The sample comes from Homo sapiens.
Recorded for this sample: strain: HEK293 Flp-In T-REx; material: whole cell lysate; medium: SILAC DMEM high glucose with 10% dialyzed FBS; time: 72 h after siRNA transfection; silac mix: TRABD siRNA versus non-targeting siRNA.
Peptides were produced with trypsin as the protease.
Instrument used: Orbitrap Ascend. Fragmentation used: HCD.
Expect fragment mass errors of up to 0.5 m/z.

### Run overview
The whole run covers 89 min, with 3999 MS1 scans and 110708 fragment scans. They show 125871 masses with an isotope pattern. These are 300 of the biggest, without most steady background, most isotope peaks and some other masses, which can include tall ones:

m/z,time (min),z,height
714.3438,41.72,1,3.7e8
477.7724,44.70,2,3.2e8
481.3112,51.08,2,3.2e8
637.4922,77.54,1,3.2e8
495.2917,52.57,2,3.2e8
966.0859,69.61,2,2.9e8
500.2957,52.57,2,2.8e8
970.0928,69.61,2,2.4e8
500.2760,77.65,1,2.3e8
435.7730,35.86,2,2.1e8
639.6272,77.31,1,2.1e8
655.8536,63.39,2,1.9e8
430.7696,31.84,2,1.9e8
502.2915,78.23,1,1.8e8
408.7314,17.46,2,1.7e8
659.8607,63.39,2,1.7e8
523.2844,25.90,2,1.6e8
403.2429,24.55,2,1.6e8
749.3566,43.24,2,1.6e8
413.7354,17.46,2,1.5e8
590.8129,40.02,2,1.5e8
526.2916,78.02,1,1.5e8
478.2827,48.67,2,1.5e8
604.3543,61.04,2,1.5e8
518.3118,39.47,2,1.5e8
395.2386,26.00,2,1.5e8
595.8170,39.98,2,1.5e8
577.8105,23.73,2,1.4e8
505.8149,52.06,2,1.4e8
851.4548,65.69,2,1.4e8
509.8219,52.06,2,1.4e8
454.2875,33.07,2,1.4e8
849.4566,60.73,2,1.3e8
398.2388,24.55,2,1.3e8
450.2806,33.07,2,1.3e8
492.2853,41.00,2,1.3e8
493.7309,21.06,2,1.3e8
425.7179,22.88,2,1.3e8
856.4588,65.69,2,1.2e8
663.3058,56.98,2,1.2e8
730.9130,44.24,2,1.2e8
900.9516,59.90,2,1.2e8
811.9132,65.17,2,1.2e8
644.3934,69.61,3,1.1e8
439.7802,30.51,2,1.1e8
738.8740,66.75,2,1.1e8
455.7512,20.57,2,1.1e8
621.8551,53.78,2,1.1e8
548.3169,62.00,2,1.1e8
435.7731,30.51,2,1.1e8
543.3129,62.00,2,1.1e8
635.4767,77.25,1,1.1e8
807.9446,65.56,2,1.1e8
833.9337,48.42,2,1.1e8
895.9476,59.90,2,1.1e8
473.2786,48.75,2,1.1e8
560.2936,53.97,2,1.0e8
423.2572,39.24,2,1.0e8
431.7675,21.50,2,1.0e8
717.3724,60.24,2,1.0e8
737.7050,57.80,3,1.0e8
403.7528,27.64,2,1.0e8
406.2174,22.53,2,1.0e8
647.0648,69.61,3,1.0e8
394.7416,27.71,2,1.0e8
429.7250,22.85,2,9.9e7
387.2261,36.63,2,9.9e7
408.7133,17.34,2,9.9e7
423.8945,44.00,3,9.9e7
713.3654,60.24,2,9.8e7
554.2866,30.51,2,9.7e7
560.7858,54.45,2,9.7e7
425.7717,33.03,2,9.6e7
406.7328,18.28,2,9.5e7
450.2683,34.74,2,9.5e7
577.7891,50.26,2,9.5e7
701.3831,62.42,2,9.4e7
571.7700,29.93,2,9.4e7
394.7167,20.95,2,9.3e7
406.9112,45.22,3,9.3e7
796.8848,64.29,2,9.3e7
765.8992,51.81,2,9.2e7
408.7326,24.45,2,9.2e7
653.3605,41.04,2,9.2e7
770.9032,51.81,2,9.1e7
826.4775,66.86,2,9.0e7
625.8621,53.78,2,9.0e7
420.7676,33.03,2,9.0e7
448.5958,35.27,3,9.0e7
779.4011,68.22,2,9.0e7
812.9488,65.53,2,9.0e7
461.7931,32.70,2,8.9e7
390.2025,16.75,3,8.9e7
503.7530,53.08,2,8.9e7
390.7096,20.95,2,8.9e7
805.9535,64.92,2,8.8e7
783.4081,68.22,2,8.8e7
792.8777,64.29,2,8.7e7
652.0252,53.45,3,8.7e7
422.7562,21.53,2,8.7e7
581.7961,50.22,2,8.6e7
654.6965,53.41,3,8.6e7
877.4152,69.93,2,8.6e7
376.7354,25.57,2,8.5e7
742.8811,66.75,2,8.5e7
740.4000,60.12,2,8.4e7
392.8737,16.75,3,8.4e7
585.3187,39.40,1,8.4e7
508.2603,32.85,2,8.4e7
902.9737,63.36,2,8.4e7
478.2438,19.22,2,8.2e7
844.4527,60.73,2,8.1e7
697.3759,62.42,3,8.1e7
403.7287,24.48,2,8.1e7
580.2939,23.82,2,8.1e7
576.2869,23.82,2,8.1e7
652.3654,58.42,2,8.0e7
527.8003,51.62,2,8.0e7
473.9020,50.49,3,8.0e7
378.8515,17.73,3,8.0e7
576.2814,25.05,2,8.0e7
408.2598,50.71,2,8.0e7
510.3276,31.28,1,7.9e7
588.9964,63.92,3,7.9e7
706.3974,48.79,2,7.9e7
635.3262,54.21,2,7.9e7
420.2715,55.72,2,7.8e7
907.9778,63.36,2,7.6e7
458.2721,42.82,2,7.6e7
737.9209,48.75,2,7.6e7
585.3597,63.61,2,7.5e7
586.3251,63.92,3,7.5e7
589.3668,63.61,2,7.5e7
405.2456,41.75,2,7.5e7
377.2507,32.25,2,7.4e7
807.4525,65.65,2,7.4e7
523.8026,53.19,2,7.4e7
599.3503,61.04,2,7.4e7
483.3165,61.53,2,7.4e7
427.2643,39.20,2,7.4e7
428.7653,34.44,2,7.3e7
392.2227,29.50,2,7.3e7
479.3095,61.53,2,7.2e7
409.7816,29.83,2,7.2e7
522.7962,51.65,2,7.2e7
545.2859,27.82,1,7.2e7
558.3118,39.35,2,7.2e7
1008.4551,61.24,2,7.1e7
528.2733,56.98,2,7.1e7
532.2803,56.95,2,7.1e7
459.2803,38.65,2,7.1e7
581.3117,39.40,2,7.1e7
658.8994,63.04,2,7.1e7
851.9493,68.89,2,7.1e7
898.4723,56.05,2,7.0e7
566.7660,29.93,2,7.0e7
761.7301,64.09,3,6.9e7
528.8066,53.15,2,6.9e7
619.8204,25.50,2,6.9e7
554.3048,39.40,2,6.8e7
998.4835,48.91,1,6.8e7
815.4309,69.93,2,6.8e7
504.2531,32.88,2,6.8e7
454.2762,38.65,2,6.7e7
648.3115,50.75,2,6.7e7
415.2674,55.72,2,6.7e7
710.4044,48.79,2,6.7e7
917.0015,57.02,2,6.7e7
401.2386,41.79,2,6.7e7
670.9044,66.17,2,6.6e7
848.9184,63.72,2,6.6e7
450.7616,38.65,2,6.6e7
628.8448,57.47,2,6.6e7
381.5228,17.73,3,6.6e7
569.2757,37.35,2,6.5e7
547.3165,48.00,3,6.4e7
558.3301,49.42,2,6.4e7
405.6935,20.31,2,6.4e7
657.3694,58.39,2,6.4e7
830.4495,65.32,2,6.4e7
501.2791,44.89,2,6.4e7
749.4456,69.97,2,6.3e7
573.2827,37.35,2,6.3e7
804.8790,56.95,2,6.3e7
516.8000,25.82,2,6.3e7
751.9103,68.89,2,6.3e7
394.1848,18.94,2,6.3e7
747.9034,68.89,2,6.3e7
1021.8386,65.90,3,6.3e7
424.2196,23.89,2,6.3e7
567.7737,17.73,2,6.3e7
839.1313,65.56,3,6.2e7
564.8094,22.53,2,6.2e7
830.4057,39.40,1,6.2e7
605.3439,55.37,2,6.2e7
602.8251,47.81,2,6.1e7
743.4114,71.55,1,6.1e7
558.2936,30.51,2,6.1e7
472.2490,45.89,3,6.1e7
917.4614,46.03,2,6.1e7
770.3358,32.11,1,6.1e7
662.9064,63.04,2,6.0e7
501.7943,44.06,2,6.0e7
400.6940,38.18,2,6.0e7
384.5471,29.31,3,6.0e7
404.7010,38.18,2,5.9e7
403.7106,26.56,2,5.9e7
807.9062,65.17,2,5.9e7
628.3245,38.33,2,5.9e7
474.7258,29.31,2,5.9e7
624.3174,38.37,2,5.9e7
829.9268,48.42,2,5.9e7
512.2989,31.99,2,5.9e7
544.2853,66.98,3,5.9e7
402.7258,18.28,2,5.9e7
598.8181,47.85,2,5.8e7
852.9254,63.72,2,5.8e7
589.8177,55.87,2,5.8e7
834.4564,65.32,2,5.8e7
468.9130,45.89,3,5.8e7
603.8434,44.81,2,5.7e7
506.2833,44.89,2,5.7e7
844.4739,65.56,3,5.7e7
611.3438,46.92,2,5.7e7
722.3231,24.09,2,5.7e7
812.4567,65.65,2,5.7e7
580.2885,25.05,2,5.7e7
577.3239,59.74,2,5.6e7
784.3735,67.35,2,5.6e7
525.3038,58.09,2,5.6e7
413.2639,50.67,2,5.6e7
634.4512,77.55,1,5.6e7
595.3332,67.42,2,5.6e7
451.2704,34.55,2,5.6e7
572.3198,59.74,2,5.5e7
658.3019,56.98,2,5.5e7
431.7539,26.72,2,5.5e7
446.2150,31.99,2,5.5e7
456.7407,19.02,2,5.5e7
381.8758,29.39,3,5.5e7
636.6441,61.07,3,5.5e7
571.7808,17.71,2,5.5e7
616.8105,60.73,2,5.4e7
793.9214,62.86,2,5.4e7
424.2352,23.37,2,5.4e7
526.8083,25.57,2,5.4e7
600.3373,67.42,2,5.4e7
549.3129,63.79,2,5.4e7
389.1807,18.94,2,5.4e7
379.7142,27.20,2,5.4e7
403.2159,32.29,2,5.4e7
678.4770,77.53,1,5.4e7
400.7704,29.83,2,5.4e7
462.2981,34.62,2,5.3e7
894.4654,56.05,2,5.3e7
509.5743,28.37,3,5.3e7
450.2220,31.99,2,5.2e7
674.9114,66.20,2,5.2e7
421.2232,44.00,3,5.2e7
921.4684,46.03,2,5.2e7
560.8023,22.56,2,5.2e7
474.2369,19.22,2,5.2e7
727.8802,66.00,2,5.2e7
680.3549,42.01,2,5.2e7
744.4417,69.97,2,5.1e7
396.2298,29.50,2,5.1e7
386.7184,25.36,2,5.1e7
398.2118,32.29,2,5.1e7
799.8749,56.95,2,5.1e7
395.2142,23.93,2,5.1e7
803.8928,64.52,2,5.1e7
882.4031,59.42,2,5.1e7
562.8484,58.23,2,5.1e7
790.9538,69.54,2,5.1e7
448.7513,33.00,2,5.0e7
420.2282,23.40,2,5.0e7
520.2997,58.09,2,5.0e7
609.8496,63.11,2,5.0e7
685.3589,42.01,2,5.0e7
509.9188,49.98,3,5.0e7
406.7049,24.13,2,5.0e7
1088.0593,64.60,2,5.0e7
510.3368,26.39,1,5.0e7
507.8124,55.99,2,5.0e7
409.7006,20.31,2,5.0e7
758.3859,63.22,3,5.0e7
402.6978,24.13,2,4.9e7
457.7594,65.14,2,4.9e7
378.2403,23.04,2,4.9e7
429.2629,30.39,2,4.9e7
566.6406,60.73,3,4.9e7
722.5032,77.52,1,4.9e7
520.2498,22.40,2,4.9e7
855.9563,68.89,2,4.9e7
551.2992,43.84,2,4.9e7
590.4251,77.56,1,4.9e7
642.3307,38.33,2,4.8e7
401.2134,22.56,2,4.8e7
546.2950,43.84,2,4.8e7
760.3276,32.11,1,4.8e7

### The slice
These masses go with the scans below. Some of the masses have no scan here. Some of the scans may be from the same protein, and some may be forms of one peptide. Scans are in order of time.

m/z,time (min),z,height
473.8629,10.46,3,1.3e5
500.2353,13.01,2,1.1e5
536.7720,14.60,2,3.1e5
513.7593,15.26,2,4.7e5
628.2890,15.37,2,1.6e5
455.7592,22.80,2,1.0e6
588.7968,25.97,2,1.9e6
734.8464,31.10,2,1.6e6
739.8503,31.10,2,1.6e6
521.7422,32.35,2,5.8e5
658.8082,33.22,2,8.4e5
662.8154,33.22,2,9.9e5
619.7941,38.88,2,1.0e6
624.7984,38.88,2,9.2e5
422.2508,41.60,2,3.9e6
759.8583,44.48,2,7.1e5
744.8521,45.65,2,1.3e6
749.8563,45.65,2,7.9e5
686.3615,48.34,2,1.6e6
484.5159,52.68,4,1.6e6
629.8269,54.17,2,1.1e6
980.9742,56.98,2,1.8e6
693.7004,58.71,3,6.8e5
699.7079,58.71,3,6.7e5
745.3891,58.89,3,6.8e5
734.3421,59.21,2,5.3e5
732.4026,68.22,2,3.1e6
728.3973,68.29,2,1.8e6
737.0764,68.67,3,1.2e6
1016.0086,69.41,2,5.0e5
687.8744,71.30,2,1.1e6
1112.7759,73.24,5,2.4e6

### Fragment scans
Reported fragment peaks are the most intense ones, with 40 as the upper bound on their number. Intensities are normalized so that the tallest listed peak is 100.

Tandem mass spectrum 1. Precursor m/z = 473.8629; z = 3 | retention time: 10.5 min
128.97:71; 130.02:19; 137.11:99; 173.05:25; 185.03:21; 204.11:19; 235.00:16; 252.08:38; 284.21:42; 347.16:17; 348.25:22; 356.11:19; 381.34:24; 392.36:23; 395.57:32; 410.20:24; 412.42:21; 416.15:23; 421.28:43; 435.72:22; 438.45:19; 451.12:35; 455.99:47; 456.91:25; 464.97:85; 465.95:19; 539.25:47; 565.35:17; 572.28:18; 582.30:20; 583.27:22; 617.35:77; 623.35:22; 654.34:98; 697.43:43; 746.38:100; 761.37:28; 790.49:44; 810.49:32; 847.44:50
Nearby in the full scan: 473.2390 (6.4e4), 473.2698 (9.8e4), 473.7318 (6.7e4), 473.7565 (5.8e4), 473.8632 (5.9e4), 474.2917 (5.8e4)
ID: NHEGDEDDSHVR[Label:13C(6)15N(4)]
Confidence in the match: very likely
From: E3 ubiquitin-protein ligase CHIP (STUB1, Q9UNE7)
Ion assignments: 185.03: y1+, 284.21: y2+, 421.28: y3+, 623.35: y5+, 252.08: b2+, 381.34: b3+, 235.00: b2-NH3+, 410.20: a4+

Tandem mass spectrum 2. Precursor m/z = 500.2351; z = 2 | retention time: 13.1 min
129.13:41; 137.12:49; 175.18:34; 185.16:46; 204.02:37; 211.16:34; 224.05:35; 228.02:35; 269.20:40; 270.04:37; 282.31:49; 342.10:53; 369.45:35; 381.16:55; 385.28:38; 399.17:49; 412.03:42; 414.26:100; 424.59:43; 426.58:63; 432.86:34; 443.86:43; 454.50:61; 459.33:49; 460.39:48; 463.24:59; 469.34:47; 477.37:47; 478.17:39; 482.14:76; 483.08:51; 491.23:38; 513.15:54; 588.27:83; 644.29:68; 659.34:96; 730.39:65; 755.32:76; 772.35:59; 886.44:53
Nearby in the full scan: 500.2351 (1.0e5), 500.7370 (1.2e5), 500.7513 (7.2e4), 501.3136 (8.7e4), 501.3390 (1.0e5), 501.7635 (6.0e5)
ID: LNQMDQDK[Label:13C(6)15N(2)]
Confidence in the match: near certain
From: DNA replication licensing factor MCM2 (MCM2, P49736)
Ion assignments: 513.15: y4+, 644.29: y5+, 772.35: y6+, 886.44: y7+, 443.86: y7++, 228.02: b2+, 730.39: b6+, 137.12: y1-H2O+, 211.16: b2-NH3+, 491.23: prec-H2O++

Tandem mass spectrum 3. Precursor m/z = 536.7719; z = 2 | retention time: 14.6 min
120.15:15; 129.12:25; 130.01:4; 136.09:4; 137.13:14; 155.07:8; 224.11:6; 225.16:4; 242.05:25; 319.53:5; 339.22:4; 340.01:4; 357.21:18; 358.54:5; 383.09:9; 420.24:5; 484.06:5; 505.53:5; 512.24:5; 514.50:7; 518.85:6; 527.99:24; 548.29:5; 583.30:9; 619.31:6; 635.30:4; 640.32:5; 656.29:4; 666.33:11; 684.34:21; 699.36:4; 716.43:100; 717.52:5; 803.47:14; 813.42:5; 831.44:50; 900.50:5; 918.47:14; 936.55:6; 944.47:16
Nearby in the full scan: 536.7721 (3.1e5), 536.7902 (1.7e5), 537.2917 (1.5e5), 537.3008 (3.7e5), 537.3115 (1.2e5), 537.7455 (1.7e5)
ID: R[Label:13C(6)15N(4)]TDEATFSK[Label:13C(6)15N(2)]
Confidence in the match: near certain
From: Acylglycerol kinase, mitochondrial (AGK, Q53H12)
Ion assignments: 155.07: y1+, 242.05: y2+, 383.09: b3+, 512.24: b4+, 583.30: b5+, 684.34: b6+, 831.44: b7+, 918.47: b8+, 137.13: y1-H2O+, 224.11: y2-H2O+, 666.33: b6-H2O+, 813.42: b7-H2O+, 900.50: b8-H2O+, 656.29: a6+, 803.47: a7+, 527.99: prec-H2O++, 120.15: immonium F

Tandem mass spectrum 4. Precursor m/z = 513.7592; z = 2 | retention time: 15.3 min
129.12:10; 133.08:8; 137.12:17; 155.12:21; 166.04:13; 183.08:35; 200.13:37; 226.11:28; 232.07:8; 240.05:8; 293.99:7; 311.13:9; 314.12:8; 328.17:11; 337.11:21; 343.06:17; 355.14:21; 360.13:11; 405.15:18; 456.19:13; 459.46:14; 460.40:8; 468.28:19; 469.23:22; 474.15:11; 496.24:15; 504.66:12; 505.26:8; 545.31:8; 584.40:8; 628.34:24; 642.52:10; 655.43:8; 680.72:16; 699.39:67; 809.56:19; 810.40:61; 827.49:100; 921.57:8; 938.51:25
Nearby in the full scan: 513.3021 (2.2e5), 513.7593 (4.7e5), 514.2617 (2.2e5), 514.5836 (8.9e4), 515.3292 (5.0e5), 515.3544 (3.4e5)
ID: AQQAC[Carbamidomethyl]IEAK[Label:13C(6)15N(2)]
Confidence in the match: near certain
From: E3 ubiquitin-protein ligase CHIP (STUB1, Q9UNE7)
Ion assignments: 155.12: y1+, 226.11: y2+, 355.14: y3+, 468.28: y4+, 628.34: y5+, 699.39: y6+, 827.49: y7+, 200.13: b2+, 328.17: b3+, 137.12: y1-H2O+, 337.11: y3-H2O+, 810.40: y7-NH3+, 938.51: y8-NH3+, 183.08: b2-NH3+, 311.13: b3-NH3+, 504.66: prec-H2O++

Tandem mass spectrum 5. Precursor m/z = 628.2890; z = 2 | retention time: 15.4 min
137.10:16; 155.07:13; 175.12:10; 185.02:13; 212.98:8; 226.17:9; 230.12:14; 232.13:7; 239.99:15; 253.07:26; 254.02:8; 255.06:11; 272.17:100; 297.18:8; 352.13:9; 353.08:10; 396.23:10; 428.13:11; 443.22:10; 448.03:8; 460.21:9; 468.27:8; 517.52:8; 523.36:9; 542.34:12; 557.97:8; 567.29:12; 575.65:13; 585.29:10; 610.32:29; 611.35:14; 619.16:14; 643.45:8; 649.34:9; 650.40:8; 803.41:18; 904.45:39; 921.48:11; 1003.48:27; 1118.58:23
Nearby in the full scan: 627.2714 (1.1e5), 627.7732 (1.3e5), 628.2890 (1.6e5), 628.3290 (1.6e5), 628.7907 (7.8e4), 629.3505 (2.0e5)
ID: HDVTC[Carbamidomethyl]TVSGGGR[Label:13C(6)15N(4)]
Confidence in the match: near certain
From: Small ribosomal subunit protein uS9m (MRPS9, P82933)
Ion assignments: 185.02: y1+, 443.22: y5+, 542.34: y6+, 643.45: y7+, 803.41: y8+, 904.45: y9+, 1003.48: y10+, 1118.58: y11+, 253.07: b2+, 352.13: b3+, 585.29: a5+, 619.16: prec-H2O++

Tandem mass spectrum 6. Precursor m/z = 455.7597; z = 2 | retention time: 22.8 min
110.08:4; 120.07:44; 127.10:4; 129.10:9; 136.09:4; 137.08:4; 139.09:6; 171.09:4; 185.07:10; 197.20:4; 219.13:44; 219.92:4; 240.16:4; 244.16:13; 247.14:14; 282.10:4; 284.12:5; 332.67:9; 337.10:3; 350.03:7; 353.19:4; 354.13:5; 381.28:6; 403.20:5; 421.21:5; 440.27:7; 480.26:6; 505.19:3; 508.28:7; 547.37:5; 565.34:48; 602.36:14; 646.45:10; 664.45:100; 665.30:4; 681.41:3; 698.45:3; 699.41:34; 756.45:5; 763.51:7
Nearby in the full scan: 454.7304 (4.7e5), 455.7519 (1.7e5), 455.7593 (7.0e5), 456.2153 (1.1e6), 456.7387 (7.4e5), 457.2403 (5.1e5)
ID: FVVGSHVR[Label:13C(6)15N(4)]
Confidence in the match: near certain
From: DNA replication licensing factor MCM2 (MCM2, P49736)
Ion assignments: 185.07: y1+, 284.12: y2+, 421.21: y3+, 508.28: y4+, 565.34: y5+, 664.45: y6+, 332.67: y6++, 763.51: y7+, 247.14: b2+, 547.37: y5-H2O+, 646.45: y6-H2O+, 219.13: a2+, 110.08: immonium H, 665.30: y6+ 13C

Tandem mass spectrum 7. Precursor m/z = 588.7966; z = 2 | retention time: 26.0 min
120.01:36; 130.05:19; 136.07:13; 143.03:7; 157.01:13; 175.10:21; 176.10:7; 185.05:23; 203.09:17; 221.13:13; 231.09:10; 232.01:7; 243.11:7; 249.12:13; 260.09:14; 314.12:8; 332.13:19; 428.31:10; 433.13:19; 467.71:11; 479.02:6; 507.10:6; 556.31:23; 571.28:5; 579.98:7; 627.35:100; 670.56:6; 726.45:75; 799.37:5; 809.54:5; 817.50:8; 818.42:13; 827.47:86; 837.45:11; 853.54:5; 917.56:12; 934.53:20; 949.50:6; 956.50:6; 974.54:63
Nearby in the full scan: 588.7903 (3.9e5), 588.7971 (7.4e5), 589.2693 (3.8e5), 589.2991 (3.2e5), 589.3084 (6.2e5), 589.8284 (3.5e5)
ID: TTFTVAQNER[Label:13C(6)15N(4)]
Confidence in the match: near certain
From: Sulfotransferase 1A1 (SULT1A1, P50225) (or a close relative)
Ion assignments: 314.12: y2+, 428.31: y3+, 556.31: y4+, 627.35: y5+, 726.45: y6+, 827.47: y7+, 974.54: y8+, 203.09: b2+, 809.54: y7-H2O+, 956.50: y8-H2O+, 479.02: y8-H2O++, 332.13: b3-H2O+, 433.13: b4-H2O+, 175.10: a2+, 185.05: b2-H2O+ or y1+, 579.98: prec-H2O++, 120.01: immonium F

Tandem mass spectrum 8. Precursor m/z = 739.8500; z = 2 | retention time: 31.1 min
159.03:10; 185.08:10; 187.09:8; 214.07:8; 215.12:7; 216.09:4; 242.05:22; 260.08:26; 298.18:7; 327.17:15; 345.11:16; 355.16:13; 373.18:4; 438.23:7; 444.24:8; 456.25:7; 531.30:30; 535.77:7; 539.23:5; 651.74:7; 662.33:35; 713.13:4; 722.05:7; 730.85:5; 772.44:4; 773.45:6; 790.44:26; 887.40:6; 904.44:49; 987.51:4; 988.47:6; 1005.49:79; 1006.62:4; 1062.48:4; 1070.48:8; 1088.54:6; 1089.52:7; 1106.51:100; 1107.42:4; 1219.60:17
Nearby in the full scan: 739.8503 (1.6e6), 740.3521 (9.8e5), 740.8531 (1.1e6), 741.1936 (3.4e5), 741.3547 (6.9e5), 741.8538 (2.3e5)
ID: TGTLTTNQMSVC[Carbamidomethyl]R[Label:13C(6)15N(4)]
Confidence in the match: near certain
From: Sarcoplasmic/endoplasmic reticulum calcium ATPase 2 (ATP2A2, P16615) (or a close relative)
Ion assignments: 185.08: y1+, 345.11: y2+, 444.24: y3+, 531.30: y4+, 662.33: y5+, 790.44: y6+, 904.44: y7+, 1005.49: y8+, 1106.51: y9+, 1219.60: y10+, 159.03: b2+, 260.08: b3+, 373.18: b4+, 327.17: y2-H2O+, 772.44: y6-H2O+, 773.45: y6-NH3+, 887.40: y7-NH3+, 987.51: y8-H2O+, 988.47: y8-NH3+, 1088.54: y9-H2O+, 1089.52: y9-NH3+, 242.05: b3-H2O+, 355.16: b4-H2O+, 456.25: b5-H2O+, 730.85: prec-H2O++, 1006.62: y8+ 13C, 1107.42: y9+ 13C

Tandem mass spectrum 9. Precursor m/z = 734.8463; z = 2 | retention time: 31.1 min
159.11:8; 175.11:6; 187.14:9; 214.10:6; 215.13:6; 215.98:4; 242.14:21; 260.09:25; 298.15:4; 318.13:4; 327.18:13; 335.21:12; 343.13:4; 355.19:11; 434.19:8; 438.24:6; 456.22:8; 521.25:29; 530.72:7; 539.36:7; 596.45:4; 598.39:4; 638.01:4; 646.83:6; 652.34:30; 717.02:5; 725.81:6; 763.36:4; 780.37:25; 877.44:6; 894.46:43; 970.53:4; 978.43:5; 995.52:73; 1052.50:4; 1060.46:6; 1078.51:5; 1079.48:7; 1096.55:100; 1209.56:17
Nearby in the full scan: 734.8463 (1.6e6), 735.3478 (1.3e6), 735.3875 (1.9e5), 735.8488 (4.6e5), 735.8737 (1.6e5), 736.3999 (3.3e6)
Compared with scan 8, this peptide measures about 10.01 Da lighter. Shared peaks include that scan's b2+ and b3+. Moved by the same mass: that scan's y1+ to 175.11, y2+ to 335.21, y3+ to 434.19, y4+ to 521.25, y5+ to 652.34.
ID: TGTLTTNQMSVC[Carbamidomethyl]R
Confidence in the match: near certain
From: Sarcoplasmic/endoplasmic reticulum calcium ATPase 2 (ATP2A2, P16615) (or a close relative)
Ion assignments: 175.11: y1+, 335.21: y2+, 434.19: y3+, 521.25: y4+, 652.34: y5+, 780.37: y6+, 894.46: y7+, 995.52: y8+, 1096.55: y9+, 1209.56: y10+, 159.11: b2+, 260.09: b3+, 318.13: y2-NH3+, 763.36: y6-NH3+, 877.44: y7-NH3+, 978.43: y8-NH3+, 1078.51: y9-H2O+, 1079.48: y9-NH3+, 596.45: y10-H2O++, 646.83: y11-H2O++, 242.14: b3-H2O+, 355.19: b4-H2O+, 456.22: b5-H2O+, 725.81: prec-H2O++

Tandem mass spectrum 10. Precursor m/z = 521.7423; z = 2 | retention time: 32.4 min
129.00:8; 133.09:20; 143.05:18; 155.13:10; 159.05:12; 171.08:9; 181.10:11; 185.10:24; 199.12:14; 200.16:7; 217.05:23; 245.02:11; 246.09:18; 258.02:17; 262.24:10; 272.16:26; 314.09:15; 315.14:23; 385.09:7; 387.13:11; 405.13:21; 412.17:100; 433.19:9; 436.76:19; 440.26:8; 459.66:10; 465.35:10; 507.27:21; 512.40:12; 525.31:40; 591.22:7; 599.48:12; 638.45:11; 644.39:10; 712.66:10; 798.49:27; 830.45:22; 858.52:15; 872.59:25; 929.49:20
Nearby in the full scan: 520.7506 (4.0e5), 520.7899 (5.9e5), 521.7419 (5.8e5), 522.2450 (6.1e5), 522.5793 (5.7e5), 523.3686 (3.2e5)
ID: DEC[Carbamidomethyl]LLPC[Carbamidomethyl]K[Label:13C(6)15N(2)]
Confidence in the match: near certain
From: Nuclear protein localization protein 4 homolog (NPLOC4, Q8TAT6)
Ion assignments: 155.13: y1+, 315.14: y2+, 412.17: y3+, 525.31: y4+, 638.45: y5+, 798.49: y6+, 245.02: b2+, 405.13: b3+, 507.27: y4-H2O+, 387.13: b3-H2O+, 217.05: a2+

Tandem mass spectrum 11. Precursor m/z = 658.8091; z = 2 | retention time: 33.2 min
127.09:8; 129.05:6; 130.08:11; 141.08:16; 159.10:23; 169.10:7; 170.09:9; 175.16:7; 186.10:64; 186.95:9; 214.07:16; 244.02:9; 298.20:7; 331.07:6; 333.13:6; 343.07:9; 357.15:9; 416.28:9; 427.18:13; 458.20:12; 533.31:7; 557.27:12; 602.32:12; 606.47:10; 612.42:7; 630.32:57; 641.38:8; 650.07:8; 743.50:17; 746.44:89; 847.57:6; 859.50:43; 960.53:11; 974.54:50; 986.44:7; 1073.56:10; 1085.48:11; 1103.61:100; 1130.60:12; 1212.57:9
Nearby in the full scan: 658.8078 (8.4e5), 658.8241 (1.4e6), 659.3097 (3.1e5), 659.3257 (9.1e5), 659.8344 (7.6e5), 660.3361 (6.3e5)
ID: WGSNELPAEEGK
Confidence in the match: near certain
From: Sarcoplasmic/endoplasmic reticulum calcium ATPase 2 (ATP2A2, P16615)
Ion assignments: 333.13: y3+, 533.31: y5+, 630.32: y6+, 743.50: y7+, 986.44: y9+, 1073.56: y10+, 1130.60: y11+, 244.02: b2+, 331.07: b3+, 129.05: y1-H2O+, 130.08: y1-NH3+, 186.10: y2-H2O+, 612.42: y6-H2O+, 427.18: b4-H2O+, 557.27: b5-NH3+, 1085.48: a10+, 650.07: prec-H2O++

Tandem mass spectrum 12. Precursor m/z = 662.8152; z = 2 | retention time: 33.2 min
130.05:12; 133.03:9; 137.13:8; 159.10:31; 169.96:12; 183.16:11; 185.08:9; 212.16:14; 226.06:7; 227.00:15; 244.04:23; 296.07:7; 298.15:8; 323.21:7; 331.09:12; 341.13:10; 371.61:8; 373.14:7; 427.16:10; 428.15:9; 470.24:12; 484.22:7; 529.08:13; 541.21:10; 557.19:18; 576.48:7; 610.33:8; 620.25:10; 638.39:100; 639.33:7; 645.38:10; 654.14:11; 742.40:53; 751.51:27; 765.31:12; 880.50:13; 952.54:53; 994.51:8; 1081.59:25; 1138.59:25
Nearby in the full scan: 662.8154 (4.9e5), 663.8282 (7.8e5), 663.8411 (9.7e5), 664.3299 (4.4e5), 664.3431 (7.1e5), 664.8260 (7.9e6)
Relative to scan 11, this peptide measures about 8.01 Da heavier. Shared peaks include scan 11's b2+ and b3+. Shifted by that mass: that scan's y3+ to 341.13, y5+ to 541.21, y6+ to 638.39, y7+ to 751.51, y9+ to 994.51.
ID: WGSNELPAEEGK[Label:13C(6)15N(2)]
Confidence in the match: near certain
From: Sarcoplasmic/endoplasmic reticulum calcium ATPase 2 (ATP2A2, P16615)
Ion assignments: 212.16: y2+, 341.13: y3+, 470.24: y4+, 541.21: y5+, 638.39: y6+, 751.51: y7+, 880.50: y8+, 994.51: y9+, 1081.59: y10+, 1138.59: y11+, 244.04: b2+, 331.09: b3+, 137.13: y1-H2O+, 323.21: y3-H2O+, 620.25: y6-H2O+, 226.06: b2-H2O+, 427.16: b4-H2O+, 557.19: b5-NH3+, 654.14: prec-H2O++, 639.33: y6+ 13C

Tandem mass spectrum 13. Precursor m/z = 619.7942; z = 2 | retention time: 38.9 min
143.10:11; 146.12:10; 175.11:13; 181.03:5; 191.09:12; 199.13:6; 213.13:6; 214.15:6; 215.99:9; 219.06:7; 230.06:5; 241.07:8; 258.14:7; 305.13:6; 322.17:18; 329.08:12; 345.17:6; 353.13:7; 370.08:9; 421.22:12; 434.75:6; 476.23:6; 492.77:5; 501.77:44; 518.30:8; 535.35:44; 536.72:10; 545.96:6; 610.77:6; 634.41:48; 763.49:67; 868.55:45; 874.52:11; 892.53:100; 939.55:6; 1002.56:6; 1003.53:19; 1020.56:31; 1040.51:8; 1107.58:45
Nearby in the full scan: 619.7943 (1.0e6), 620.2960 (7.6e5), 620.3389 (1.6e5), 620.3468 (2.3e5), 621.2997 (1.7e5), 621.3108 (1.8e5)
ID: MSQEEVNVFR
Confidence in the match: near certain
From: Probable ATP-dependent RNA helicase DDX46 (DDX46, Q7L014)
Ion assignments: 175.11: y1+, 322.17: y2+, 421.22: y3+, 535.35: y4+, 634.41: y5+, 763.49: y6+, 892.53: y7+, 1020.56: y8+, 1107.58: y9+, 219.06: b2+, 476.23: b4+, 305.13: y2-NH3+, 518.30: y4-NH3+, 874.52: y7-H2O+, 1002.56: y8-H2O+, 1003.53: y8-NH3+, 501.77: y8-H2O++, 329.08: b3-H2O+, 191.09: a2+, 610.77: prec-H2O++

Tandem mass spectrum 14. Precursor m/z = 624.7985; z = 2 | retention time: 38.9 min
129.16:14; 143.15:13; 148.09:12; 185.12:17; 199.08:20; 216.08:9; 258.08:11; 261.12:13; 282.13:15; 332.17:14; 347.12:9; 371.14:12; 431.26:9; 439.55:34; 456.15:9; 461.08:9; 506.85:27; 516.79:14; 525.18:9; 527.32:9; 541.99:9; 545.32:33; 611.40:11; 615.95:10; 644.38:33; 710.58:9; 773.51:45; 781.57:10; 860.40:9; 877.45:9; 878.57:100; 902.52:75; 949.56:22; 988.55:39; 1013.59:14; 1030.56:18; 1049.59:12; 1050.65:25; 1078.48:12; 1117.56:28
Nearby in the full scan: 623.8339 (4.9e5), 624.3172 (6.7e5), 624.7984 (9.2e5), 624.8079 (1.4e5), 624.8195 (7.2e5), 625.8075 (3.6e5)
Relative to scan 13, this peptide measures about 10.01 Da heavier. Moved by the same mass: that scan's y1+ to 185.12, y2+ to 332.17, y3+ to 431.26, y4+ to 545.32, y5+ to 644.38.
ID: MSQEEVNVFR[Label:13C(6)15N(4)]
Confidence in the match: near certain
From: Probable ATP-dependent RNA helicase DDX46 (DDX46, Q7L014)
Ion assignments: 185.12: y1+, 332.17: y2+, 431.26: y3+, 545.32: y4+, 644.38: y5+, 773.51: y6+, 902.52: y7+, 1030.56: y8+, 1117.56: y9+, 347.12: b3+, 527.32: y4-H2O+, 1013.59: y8-NH3+, 615.95: prec-H2O++

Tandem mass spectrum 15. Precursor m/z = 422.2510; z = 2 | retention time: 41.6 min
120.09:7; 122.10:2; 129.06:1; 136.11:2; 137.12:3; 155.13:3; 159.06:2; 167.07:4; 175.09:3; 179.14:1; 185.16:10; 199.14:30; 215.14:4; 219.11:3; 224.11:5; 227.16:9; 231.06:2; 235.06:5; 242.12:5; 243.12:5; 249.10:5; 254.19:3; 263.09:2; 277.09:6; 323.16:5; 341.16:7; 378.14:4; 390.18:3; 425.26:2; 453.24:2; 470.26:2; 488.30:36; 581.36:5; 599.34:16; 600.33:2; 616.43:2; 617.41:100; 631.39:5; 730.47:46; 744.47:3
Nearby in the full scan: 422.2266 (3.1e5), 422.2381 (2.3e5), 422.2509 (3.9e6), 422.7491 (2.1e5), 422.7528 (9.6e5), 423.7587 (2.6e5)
ID: ILEFVGR[Label:13C(6)15N(4)]
Confidence in the match: near certain
From: Sulfotransferase 1A1 (SULT1A1, P50225) (or a close relative)
Ion assignments: 185.16: y1+, 242.12: y2+, 341.16: y3+, 488.30: y4+, 617.41: y5+, 730.47: y6+, 227.16: b2+, 167.07: y1-H2O+, 224.11: y2-H2O+, 323.16: y3-H2O+, 470.26: y4-H2O+, 599.34: y5-H2O+, 199.14: a2+, 631.39: a6+, 120.09: immonium F

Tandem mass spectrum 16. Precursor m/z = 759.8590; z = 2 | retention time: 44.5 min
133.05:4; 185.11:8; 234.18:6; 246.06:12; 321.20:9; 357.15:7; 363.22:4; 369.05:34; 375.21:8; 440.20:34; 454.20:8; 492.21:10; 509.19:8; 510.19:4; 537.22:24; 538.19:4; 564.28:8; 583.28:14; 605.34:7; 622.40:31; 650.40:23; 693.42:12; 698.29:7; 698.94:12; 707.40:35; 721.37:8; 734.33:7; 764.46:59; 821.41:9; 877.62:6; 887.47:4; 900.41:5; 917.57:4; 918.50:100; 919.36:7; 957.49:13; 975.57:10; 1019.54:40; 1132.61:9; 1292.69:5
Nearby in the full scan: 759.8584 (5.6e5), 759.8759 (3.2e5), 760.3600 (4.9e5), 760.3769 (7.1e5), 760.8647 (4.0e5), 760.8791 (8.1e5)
ID: EPC[Carbamidomethyl]ITPSGITYDR[Label:13C(6)15N(4)]
Confidence in the match: near certain
From: E3 ubiquitin-protein ligase CHIP (STUB1, Q9UNE7)
Ion assignments: 185.11: y1+, 564.28: y4+, 734.33: y6+, 821.41: y7+, 918.50: y8+, 1019.54: y9+, 1132.61: y10+, 1292.69: y11+, 698.29: b6+, 900.41: y8-H2O+, 369.05: b3-H2O+, 583.28: b5-H2O+, 919.36: y8+ 13C

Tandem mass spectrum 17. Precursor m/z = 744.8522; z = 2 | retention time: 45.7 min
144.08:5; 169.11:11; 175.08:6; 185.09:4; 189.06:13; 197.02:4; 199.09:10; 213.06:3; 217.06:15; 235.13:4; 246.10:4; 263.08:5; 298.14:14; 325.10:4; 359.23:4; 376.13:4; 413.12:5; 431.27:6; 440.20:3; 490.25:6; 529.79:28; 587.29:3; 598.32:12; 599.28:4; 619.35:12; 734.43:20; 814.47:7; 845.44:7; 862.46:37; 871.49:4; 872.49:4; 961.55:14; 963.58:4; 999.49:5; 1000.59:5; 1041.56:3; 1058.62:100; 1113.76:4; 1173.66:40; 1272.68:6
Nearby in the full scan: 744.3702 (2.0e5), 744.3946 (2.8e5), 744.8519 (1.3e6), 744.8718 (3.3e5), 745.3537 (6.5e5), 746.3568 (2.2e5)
ID: DTVDPVQDEMLAR
Confidence in the match: near certain
From: DNA replication licensing factor MCM2 (MCM2, P49736)
Ion assignments: 175.08: y1+, 246.10: y2+, 359.23: y3+, 490.25: y4+, 619.35: y5+, 734.43: y6+, 862.46: y7+, 961.55: y8+, 1058.62: y9+, 529.79: y9++, 1173.66: y10+, 587.29: y10++, 1272.68: y11+, 217.06: b2+, 431.27: b4+, 999.49: b9+, 845.44: y7-NH3+, 1041.56: y9-NH3+, 199.09: b2-H2O+, 298.14: b3-H2O+, 413.12: b4-H2O+, 189.06: a2+

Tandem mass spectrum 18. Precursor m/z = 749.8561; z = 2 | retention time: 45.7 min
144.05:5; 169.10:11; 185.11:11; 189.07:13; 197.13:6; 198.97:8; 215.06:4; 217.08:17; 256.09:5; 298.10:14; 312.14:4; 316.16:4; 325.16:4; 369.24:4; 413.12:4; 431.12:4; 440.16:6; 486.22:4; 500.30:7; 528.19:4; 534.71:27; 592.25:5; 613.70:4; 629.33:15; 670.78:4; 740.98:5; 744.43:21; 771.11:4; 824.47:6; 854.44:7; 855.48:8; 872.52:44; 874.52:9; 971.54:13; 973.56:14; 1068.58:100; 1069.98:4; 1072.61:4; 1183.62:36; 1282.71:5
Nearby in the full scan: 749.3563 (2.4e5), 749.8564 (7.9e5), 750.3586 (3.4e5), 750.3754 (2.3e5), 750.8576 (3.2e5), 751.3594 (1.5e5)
Against scan 17, this peptide measures about 10.01 Da heavier. The peaks in common include scan 17's b2+ and b4+. Shifted by that mass: scan 17's y1+ to 185.11, y2+ to 256.09, y3+ to 369.24, y5+ to 629.33, y6+ to 744.43.
ID: DTVDPVQDEMLAR[Label:13C(6)15N(4)]
Confidence in the match: near certain
From: DNA replication licensing factor MCM2 (MCM2, P49736)
Ion assignments: 185.11: y1+, 256.09: y2+, 369.24: y3+, 629.33: y5+, 744.43: y6+, 872.52: y7+, 971.54: y8+, 486.22: y8++, 1068.58: y9+, 534.71: y9++, 1183.62: y10+, 592.25: y10++, 1282.71: y11+, 217.08: b2+, 316.16: b3+, 431.12: b4+, 528.19: b5+, 854.44: y7-H2O+, 855.48: y7-NH3+, 198.97: b2-H2O+, 298.10: b3-H2O+, 413.12: b4-H2O+, 189.07: a2+, 740.98: prec-H2O++

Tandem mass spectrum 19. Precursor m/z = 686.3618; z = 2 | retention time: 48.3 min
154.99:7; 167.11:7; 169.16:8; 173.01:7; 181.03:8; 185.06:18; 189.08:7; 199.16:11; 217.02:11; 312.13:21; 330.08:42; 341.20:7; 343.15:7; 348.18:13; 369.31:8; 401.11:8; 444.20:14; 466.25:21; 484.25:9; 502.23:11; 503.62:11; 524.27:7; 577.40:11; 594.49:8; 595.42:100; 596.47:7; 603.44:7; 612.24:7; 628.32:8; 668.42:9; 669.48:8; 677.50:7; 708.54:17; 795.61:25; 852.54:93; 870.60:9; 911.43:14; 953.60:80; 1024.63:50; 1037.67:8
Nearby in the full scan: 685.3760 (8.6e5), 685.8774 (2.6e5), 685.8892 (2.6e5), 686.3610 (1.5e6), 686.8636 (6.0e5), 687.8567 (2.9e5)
ID: ESMATGSIPITVR[Label:13C(6)15N(4)]
Confidence in the match: near certain
From: DNA replication licensing factor MCM2 (MCM2, P49736)
Ion assignments: 185.06: y1+, 595.42: y5+, 708.54: y6+, 795.61: y7+, 852.54: y8+, 953.60: y9+, 1024.63: y10+, 217.02: b2+, 348.18: b3+, 167.11: y1-H2O+, 199.16: b2-H2O+, 330.08: b3-H2O+, 401.11: b4-H2O+, 502.23: b5-H2O+, 189.08: a2+, 577.40: y5-H2O+ or b6+, 677.50: prec-H2O++, 596.47: y5+ 13C

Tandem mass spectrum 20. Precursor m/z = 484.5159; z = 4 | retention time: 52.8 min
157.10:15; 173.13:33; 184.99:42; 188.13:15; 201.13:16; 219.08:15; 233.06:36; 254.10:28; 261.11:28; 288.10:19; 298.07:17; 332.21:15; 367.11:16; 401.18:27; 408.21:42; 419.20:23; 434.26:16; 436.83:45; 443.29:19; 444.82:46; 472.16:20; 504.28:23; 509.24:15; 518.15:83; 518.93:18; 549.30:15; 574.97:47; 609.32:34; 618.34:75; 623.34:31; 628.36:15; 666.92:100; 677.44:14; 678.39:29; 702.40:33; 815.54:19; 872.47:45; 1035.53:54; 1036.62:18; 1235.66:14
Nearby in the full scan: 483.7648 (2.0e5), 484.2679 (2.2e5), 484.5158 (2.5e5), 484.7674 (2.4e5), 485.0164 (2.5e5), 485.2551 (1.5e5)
ID: IFASIAPSIYGHEDIK[Label:13C(6)15N(2)]R[Label:13C(6)15N(4)]
Confidence in the match: near certain
From: DNA replication licensing factor MCM2 (MCM2, P49736)
Ion assignments: 184.99: y1+, 434.26: y3+, 549.30: y4+, 678.39: y5+, 815.54: y6+, 408.21: y6++, 872.47: y7+, 436.83: y7++, 1035.53: y8+, 518.15: y8++, 574.97: y9++, 1235.66: y10+, 618.34: y10++, 666.92: y11++, 444.82: y11+++, 702.40: y12++, 261.11: b2+, 332.21: b3+, 419.20: b4+, 509.24: y8-H2O++, 401.18: b4-H2O+, 233.06: a2+, 504.28: a5+, 1036.62: y8+ 13C

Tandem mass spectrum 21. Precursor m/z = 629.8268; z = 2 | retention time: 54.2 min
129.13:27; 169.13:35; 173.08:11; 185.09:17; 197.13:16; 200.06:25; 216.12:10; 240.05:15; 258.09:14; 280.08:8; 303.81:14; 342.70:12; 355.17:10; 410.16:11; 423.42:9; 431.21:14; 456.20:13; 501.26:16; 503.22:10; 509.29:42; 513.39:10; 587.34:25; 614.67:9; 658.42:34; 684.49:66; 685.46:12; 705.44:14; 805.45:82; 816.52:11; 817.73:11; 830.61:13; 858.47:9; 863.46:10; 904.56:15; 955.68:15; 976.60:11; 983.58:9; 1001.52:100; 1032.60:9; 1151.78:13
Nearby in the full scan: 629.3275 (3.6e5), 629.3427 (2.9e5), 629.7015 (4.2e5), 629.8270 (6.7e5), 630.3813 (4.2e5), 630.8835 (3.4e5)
ID: EQPVFAMTGLR[Label:13C(6)15N(4)]
Confidence in the match: near certain
From: Acylglycerol kinase, mitochondrial (AGK, Q53H12)
Ion assignments: 185.09: y1+, 456.20: y4+, 587.34: y5+, 658.42: y6+, 805.45: y7+, 904.56: y8+, 1001.52: y9+, 501.26: y9++, 258.09: b2+, 983.58: y9-H2O+, 240.05: b2-H2O+, 355.17: b3+ or y3+

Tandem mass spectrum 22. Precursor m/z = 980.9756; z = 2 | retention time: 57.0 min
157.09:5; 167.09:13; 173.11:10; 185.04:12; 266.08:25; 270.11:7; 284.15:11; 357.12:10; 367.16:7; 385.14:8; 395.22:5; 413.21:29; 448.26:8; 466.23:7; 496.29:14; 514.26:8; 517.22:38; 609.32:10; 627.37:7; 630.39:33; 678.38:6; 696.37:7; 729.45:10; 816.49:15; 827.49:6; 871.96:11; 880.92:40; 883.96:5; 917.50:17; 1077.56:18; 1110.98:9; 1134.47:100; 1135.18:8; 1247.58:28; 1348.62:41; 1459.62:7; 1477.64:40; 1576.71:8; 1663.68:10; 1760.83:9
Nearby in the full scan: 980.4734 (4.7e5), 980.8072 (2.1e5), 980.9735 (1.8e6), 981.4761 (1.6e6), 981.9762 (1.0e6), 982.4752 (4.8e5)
ID: SLPSVETLGC[Carbamidomethyl]TSVIC[Carbamidomethyl]SDK[Label:13C(6)15N(2)]
Confidence in the match: near certain
From: Sarcoplasmic/endoplasmic reticulum calcium ATPase 2 (ATP2A2, P16615) (or a close relative)
Ion assignments: 357.12: y3+, 517.22: y4+, 630.39: y5+, 729.45: y6+, 816.49: y7+, 917.50: y8+, 1077.56: y9+, 1134.47: y10+, 1247.58: y11+, 1348.62: y12+, 1477.64: y13+, 1576.71: y14+, 1663.68: y15+, 1760.83: y16+, 880.92: y16++, 385.14: b4+, 827.49: b8+, 1459.62: y13-H2O+, 871.96: y16-H2O++, 367.16: b4-H2O+, 466.23: b5-H2O+, 696.37: b7-H2O+, 173.11: a2+

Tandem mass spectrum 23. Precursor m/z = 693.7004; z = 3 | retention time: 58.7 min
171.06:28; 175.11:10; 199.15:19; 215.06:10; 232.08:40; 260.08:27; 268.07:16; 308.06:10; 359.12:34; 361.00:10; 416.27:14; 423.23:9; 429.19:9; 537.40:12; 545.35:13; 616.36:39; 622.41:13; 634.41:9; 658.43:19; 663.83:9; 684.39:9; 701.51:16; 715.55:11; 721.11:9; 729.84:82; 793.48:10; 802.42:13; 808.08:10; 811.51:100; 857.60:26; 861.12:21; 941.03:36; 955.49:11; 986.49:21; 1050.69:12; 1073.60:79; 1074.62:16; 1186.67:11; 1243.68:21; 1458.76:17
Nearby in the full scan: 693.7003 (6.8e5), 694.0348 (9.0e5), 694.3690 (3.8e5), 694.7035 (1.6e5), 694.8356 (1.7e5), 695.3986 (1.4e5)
ID: VVC[Carbamidomethyl]VYGGTGISEQIAELKR
Confidence in the match: near certain
From: Probable ATP-dependent RNA helicase DDX46 (DDX46, Q7L014)
Ion assignments: 175.11: y1+, 416.27: y3+, 545.35: y4+, 616.36: y5+, 857.60: y7+, 429.19: y7++, 986.49: y8+, 1073.60: y9+, 537.40: y9++, 1186.67: y10+, 1243.68: y11+, 622.41: y11++, 701.51: y13++, 1458.76: y14+, 729.84: y14++, 811.51: y15++, 861.12: y16++, 941.03: y17++, 199.15: b2+, 359.12: b3+, 663.83: y12-H2O++, 721.11: y14-H2O++, 802.42: y15-H2O++, 171.06: a2+, 1074.62: y9+ 13C

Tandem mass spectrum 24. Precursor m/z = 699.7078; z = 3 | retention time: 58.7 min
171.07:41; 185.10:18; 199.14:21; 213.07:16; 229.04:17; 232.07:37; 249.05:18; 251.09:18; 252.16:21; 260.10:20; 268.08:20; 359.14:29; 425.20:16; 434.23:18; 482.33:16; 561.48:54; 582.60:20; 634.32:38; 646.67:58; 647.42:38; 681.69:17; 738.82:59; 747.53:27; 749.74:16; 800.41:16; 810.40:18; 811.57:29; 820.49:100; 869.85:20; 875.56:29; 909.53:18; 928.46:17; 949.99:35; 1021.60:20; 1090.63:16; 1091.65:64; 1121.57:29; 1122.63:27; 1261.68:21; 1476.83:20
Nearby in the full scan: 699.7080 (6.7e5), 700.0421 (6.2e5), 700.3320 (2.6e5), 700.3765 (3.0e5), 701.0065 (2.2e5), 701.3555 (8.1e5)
Compared with scan 23, this peptide measures about 18.02 Da heavier. The peaks in common include that scan's b2+ and b3+. Moved by the same mass: scan 23's y3+ to 434.23, y5+ to 634.32, y7+ to 875.56, y9+ to 1091.65, y11+ to 1261.68.
ID: VVC[Carbamidomethyl]VYGGTGISEQIAELK[Label:13C(6)15N(2)]R[Label:13C(6)15N(4)]
Confidence in the match: near certain
From: Probable ATP-dependent RNA helicase DDX46 (DDX46, Q7L014)
Ion assignments: 185.10: y1+, 434.23: y3+, 634.32: y5+, 747.53: y6+, 875.56: y7+, 1091.65: y9+, 1261.68: y11+, 681.69: y12++, 1476.83: y14+, 738.82: y14++, 820.49: y15++, 869.85: y16++, 949.99: y17++, 199.14: b2+, 359.14: b3+, 811.57: y15-H2O++, 171.07: a2+

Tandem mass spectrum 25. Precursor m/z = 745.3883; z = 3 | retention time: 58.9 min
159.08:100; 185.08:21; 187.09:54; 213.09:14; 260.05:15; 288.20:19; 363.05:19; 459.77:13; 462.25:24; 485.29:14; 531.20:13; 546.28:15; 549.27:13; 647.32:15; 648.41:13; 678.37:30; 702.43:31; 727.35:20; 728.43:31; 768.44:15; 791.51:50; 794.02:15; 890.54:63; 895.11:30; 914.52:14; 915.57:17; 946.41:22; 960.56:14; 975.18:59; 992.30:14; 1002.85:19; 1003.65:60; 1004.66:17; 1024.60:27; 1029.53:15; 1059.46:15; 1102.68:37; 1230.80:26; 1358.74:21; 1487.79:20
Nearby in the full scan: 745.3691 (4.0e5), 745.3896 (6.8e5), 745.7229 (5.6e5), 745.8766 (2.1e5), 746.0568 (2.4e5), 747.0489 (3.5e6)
ID: SVVC[Carbamidomethyl]SDVEQQVIVIEEEK[Label:13C(6)15N(2)]K[Label:13C(6)15N(2)]
Confidence in the match: near certain
From: Probable ATP-dependent RNA helicase DDX46 (DDX46, Q7L014)
Ion assignments: 549.27: y4+, 678.37: y5+, 791.51: y6+, 890.54: y7+, 1003.65: y8+, 1102.68: y9+, 1230.80: y10+, 1358.74: y11+, 1487.79: y12+, 794.02: y13++, 895.11: y15++, 975.18: y16++, 1024.60: y17++, 187.09: b2+, 159.08: a2+, 1004.66: y8+ 13C

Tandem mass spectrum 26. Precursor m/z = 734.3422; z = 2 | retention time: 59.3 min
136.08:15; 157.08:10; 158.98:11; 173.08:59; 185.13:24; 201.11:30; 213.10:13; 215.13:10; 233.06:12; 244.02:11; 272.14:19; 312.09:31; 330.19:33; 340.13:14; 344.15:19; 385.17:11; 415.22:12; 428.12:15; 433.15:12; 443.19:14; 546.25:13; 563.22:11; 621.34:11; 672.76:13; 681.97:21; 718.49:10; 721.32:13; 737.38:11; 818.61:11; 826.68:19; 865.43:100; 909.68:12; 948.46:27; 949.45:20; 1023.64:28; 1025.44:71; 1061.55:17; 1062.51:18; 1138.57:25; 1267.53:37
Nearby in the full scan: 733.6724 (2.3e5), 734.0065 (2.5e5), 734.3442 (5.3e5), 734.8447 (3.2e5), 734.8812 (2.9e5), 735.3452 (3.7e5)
ID: TVEIC[Carbamidomethyl]PFSFDSR[Label:13C(6)15N(4)]
Confidence in the match: near certain
From: Targeting protein for Xklp2 (TPX2, Q9ULW0)
Ion assignments: 185.13: y1+, 272.14: y2+, 621.34: y5+, 385.17: y6++, 865.43: y7+, 433.15: y7++, 1025.44: y8+, 1138.57: y9+, 1267.53: y10+, 201.11: b2+, 330.19: b3+, 443.19: b4+, 312.09: b3-H2O+, 173.08: a2+, 415.22: a4+

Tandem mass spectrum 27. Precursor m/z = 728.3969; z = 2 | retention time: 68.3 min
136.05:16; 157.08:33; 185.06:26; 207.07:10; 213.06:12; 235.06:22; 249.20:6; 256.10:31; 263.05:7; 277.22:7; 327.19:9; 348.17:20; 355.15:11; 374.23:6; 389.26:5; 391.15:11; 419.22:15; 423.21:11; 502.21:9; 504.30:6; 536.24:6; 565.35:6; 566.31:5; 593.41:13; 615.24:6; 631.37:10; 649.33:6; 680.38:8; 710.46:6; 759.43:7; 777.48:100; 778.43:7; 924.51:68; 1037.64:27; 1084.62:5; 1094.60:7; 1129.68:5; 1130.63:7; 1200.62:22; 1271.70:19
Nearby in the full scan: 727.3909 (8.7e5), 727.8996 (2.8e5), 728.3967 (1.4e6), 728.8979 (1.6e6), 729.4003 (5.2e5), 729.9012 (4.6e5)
ID: AIAYLFPSGLFEK
Confidence in the match: near certain
From: Small ribosomal subunit protein uS9m (MRPS9, P82933)
Ion assignments: 423.21: y3+, 536.24: y4+, 593.41: y5+, 680.38: y6+, 777.48: y7+, 389.26: y7++, 924.51: y8+, 1037.64: y9+, 1200.62: y10+, 1271.70: y11+, 185.06: b2+, 256.10: b3+, 419.22: b4+, 759.43: y7-H2O+, 157.08: a2+, 391.15: a4+, 504.30: a5+, 136.05: immonium Y, 778.43: y7+ 13C

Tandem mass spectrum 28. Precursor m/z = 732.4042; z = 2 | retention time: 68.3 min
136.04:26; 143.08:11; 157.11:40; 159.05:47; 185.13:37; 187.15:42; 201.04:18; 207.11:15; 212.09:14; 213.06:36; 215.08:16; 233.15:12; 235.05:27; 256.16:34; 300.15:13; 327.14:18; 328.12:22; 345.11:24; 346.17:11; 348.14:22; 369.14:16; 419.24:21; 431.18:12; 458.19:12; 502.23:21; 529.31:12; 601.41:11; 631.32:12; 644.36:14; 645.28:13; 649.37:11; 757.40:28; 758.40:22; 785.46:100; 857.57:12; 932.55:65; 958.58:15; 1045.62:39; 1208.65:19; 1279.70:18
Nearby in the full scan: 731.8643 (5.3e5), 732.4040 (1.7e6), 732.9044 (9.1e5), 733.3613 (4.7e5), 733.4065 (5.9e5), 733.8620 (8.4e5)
Against scan 27, this peptide measures about 8.01 Da heavier. Shared peaks include scan 27's b2+, b3+ and b4+. Moved by the same mass: that scan's y3+ to 431.18, y5+ to 601.41, y7+ to 785.46, y8+ to 932.55, y9+ to 1045.62.
ID: AIAYLFPSGLFEK[Label:13C(6)15N(2)]
Confidence in the match: near certain
From: Small ribosomal subunit protein uS9m (MRPS9, P82933)
Ion assignments: 431.18: y3+, 601.41: y5+, 785.46: y7+, 932.55: y8+, 1045.62: y9+, 1208.65: y10+, 1279.70: y11+, 185.13: b2+, 256.16: b3+, 419.24: b4+, 631.32: y11-H2O++, 157.11: a2+, 136.04: immonium Y

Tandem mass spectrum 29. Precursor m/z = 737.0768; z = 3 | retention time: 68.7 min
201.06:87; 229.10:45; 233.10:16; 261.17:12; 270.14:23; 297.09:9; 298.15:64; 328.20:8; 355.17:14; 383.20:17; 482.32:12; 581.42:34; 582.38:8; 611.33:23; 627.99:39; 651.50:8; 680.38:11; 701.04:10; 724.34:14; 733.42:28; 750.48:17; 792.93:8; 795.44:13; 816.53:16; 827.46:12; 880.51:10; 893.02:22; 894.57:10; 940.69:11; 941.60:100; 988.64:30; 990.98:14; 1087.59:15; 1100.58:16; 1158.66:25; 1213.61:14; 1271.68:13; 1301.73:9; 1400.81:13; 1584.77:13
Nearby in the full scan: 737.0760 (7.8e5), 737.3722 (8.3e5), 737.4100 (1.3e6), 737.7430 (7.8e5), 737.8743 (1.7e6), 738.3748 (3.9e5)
ID: DIVPGDIVEIAVGDK[Label:13C(6)15N(2)]VPADIR[Label:13C(6)15N(4)]
Confidence in the match: near certain
From: Sarcoplasmic/endoplasmic reticulum calcium ATPase 2 (ATP2A2, P16615)
Ion assignments: 298.15: y2+, 581.42: y5+, 680.38: y6+, 816.53: y7+, 988.64: y9+, 1087.59: y10+, 1158.66: y11+, 1271.68: y12+, 1400.81: y13+, 701.04: y13++, 750.48: y14++, 893.02: y17++, 941.60: y18++, 990.98: y19++, 229.10: b2+, 328.20: b3+, 482.32: b5+, 611.33: b12++, 201.06: a2+, 582.38: y5+ 13C

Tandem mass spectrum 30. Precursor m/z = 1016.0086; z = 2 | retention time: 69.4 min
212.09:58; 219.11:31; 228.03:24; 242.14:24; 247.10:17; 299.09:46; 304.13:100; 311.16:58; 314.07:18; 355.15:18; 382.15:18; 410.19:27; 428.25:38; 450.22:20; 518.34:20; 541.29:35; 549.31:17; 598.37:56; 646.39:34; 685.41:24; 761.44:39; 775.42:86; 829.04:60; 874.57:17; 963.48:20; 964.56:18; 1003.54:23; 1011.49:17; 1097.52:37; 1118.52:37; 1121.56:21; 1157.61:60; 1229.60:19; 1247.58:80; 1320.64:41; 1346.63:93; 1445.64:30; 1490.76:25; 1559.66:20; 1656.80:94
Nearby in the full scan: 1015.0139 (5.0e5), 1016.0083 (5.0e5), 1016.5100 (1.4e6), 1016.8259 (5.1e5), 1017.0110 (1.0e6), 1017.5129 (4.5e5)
ID: VFGAPNVVEDEIDQYLSK[Label:13C(6)15N(2)]
Confidence in the match: near certain
From: Nuclear protein localization protein 4 homolog (NPLOC4, Q8TAT6)
Ion assignments: 242.14: y2+, 355.15: y3+, 518.34: y4+, 646.39: y5+, 761.44: y6+, 874.57: y7+, 1003.54: y8+, 1118.52: y9+, 1247.58: y10+, 1346.63: y11+, 1445.64: y12+, 1559.66: y13+, 1656.80: y14+, 829.04: y14++, 247.10: b2+, 304.13: b3+, 685.41: b7+, 1157.61: b11+, 1229.60: y10-H2O+, 1011.49: b10-NH3+, 219.11: a2+

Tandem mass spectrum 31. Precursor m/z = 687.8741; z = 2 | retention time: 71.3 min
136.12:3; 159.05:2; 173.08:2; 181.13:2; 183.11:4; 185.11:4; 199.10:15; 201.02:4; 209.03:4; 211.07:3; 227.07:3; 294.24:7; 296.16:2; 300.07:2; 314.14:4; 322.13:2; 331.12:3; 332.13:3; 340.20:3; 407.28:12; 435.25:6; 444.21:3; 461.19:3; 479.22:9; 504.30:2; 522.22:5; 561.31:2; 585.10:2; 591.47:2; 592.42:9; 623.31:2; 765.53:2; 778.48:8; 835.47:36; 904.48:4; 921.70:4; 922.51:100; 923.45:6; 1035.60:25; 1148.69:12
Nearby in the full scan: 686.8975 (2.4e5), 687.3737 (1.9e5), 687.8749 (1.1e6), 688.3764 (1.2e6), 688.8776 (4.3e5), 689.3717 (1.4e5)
ID: EPLISGWLFFR[Label:13C(6)15N(4)]
Confidence in the match: near certain
From: Sarcoplasmic/endoplasmic reticulum calcium ATPase 2 (ATP2A2, P16615) (or a close relative)
Ion assignments: 185.11: y1+, 332.13: y2+, 479.22: y3+, 592.42: y4+, 778.48: y5+, 835.47: y6+, 922.51: y7+, 1035.60: y8+, 1148.69: y9+, 227.07: b2+, 340.20: b3+, 314.14: y2-H2O+, 461.19: y3-H2O+, 904.48: y7-H2O+, 209.03: b2-H2O+, 322.13: b3-H2O+, 435.25: b4-H2O+, 522.22: b5-H2O+, 765.53: b7-H2O+, 199.10: a2+, 159.05: immonium W, 923.45: y7+ 13C

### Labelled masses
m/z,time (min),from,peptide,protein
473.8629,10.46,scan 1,NHEGDEDDSHVR[Label:13C(6)15N(4)],STUB1
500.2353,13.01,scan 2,LNQMDQDK[Label:13C(6)15N(2)],MCM2
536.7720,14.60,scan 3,R[Label:13C(6)15N(4)]TDEATFSK[Label:13C(6)15N(2)],AGK
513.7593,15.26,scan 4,AQQAC[Carbamidomethyl]IEAK[Label:13C(6)15N(2)],STUB1
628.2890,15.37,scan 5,HDVTC[Carbamidomethyl]TVSGGGR[Label:13C(6)15N(4)],MRPS9
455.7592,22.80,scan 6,FVVGSHVR[Label:13C(6)15N(4)],MCM2
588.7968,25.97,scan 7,TTFTVAQNER[Label:13C(6)15N(4)],SULT1A1 (or a close relative)
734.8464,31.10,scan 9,TGTLTTNQMSVC[Carbamidomethyl]R,ATP2A2 (or a close relative)
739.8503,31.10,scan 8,TGTLTTNQMSVC[Carbamidomethyl]R[Label:13C(6)15N(4)],ATP2A2 (or a close relative)
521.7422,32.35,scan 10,DEC[Carbamidomethyl]LLPC[Carbamidomethyl]K[Label:13C(6)15N(2)],NPLOC4
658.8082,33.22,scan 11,WGSNELPAEEGK,ATP2A2
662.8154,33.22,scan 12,WGSNELPAEEGK[Label:13C(6)15N(2)],ATP2A2
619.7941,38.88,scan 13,MSQEEVNVFR,DDX46
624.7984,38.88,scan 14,MSQEEVNVFR[Label:13C(6)15N(4)],DDX46
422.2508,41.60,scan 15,ILEFVGR[Label:13C(6)15N(4)],SULT1A1 (or a close relative)
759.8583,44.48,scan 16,EPC[Carbamidomethyl]ITPSGITYDR[Label:13C(6)15N(4)],STUB1
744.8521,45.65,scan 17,DTVDPVQDEMLAR,MCM2
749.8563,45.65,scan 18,DTVDPVQDEMLAR[Label:13C(6)15N(4)],MCM2
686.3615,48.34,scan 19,ESMATGSIPITVR[Label:13C(6)15N(4)],MCM2
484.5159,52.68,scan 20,IFASIAPSIYGHEDIK[Label:13C(6)15N(2)]R[Label:13C(6)15N(4)],MCM2
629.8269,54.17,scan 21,EQPVFAMTGLR[Label:13C(6)15N(4)],AGK
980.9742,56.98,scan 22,SLPSVETLGC[Carbamidomethyl]TSVIC[Carbamidomethyl]SDK[Label:13C(6)15N(2)],ATP2A2 (or a close relative)
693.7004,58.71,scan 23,VVC[Carbamidomethyl]VYGGTGISEQIAELKR,DDX46
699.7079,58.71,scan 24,VVC[Carbamidomethyl]VYGGTGISEQIAELK[Label:13C(6)15N(2)]R[Label:13C(6)15N(4)],DDX46
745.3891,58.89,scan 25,SVVC[Carbamidomethyl]SDVEQQVIVIEEEK[Label:13C(6)15N(2)]K[Label:13C(6)15N(2)],DDX46
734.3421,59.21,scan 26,TVEIC[Carbamidomethyl]PFSFDSR[Label:13C(6)15N(4)],TPX2
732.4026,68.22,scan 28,AIAYLFPSGLFEK[Label:13C(6)15N(2)],MRPS9
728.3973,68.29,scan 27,AIAYLFPSGLFEK,MRPS9
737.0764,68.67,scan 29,DIVPGDIVEIAVGDK[Label:13C(6)15N(2)]VPADIR[Label:13C(6)15N(4)],ATP2A2
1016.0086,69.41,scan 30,VFGAPNVVEDEIDQYLSK[Label:13C(6)15N(2)],NPLOC4
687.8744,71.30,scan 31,EPLISGWLFFR[Label:13C(6)15N(4)],ATP2A2 (or a close relative)
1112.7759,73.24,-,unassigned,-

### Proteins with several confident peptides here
- Scans 1, 4 and 16: 3 peptides of E3 ubiquitin-protein ligase CHIP (STUB1, Q9UNE7). These scans cover residues 183-203 and 242-254 of its 303 residues.
- Scans 2, 6, 17, 18, 19 and 20: 5 peptides of DNA replication licensing factor MCM2 (MCM2, P49736). These scans cover residues 477-493, 665-685, 735-742 and 753-765 of its 904 residues.
- Scans 3 and 21: 2 peptides of Acylglycerol kinase, mitochondrial (AGK, Q53H12). These scans cover residues 138-146 and 200-210 of its 422 residues.
- Scans 5, 27 and 28: 2 peptides of Small ribosomal subunit protein uS9m (MRPS9, P82933). These scans cover residues 107-119 and 326-337 of its 396 residues.
- Scans 7 and 15: 2 peptides of Sulfotransferase 1A1 (SULT1A1, P50225). These scans cover residues 207-213 and 266-275 of its 295 residues. Each could also come from a close relative.
- Scans 8, 9, 11, 12, 22, 29 and 31: 5 peptides of Sarcoplasmic/endoplasmic reticulum calcium ATPase 2 (ATP2A2, P16615). These scans cover residues 36-47, 144-164, 335-365 and 825-835 of its 1042 residues. 3 of the peptides could also come from a close relative.
- Scans 10 and 30: 2 peptides of Nuclear protein localization protein 4 homolog (NPLOC4, Q8TAT6). These scans cover residues 99-116 and 397-404 of its 608 residues.
- Scans 13, 14, 23, 24 and 25: 3 peptides of Probable ATP-dependent RNA helicase DDX46 (DDX46, Q7L014). These scans cover residues 345-354, 476-494 and 587-605 of its 1031 residues.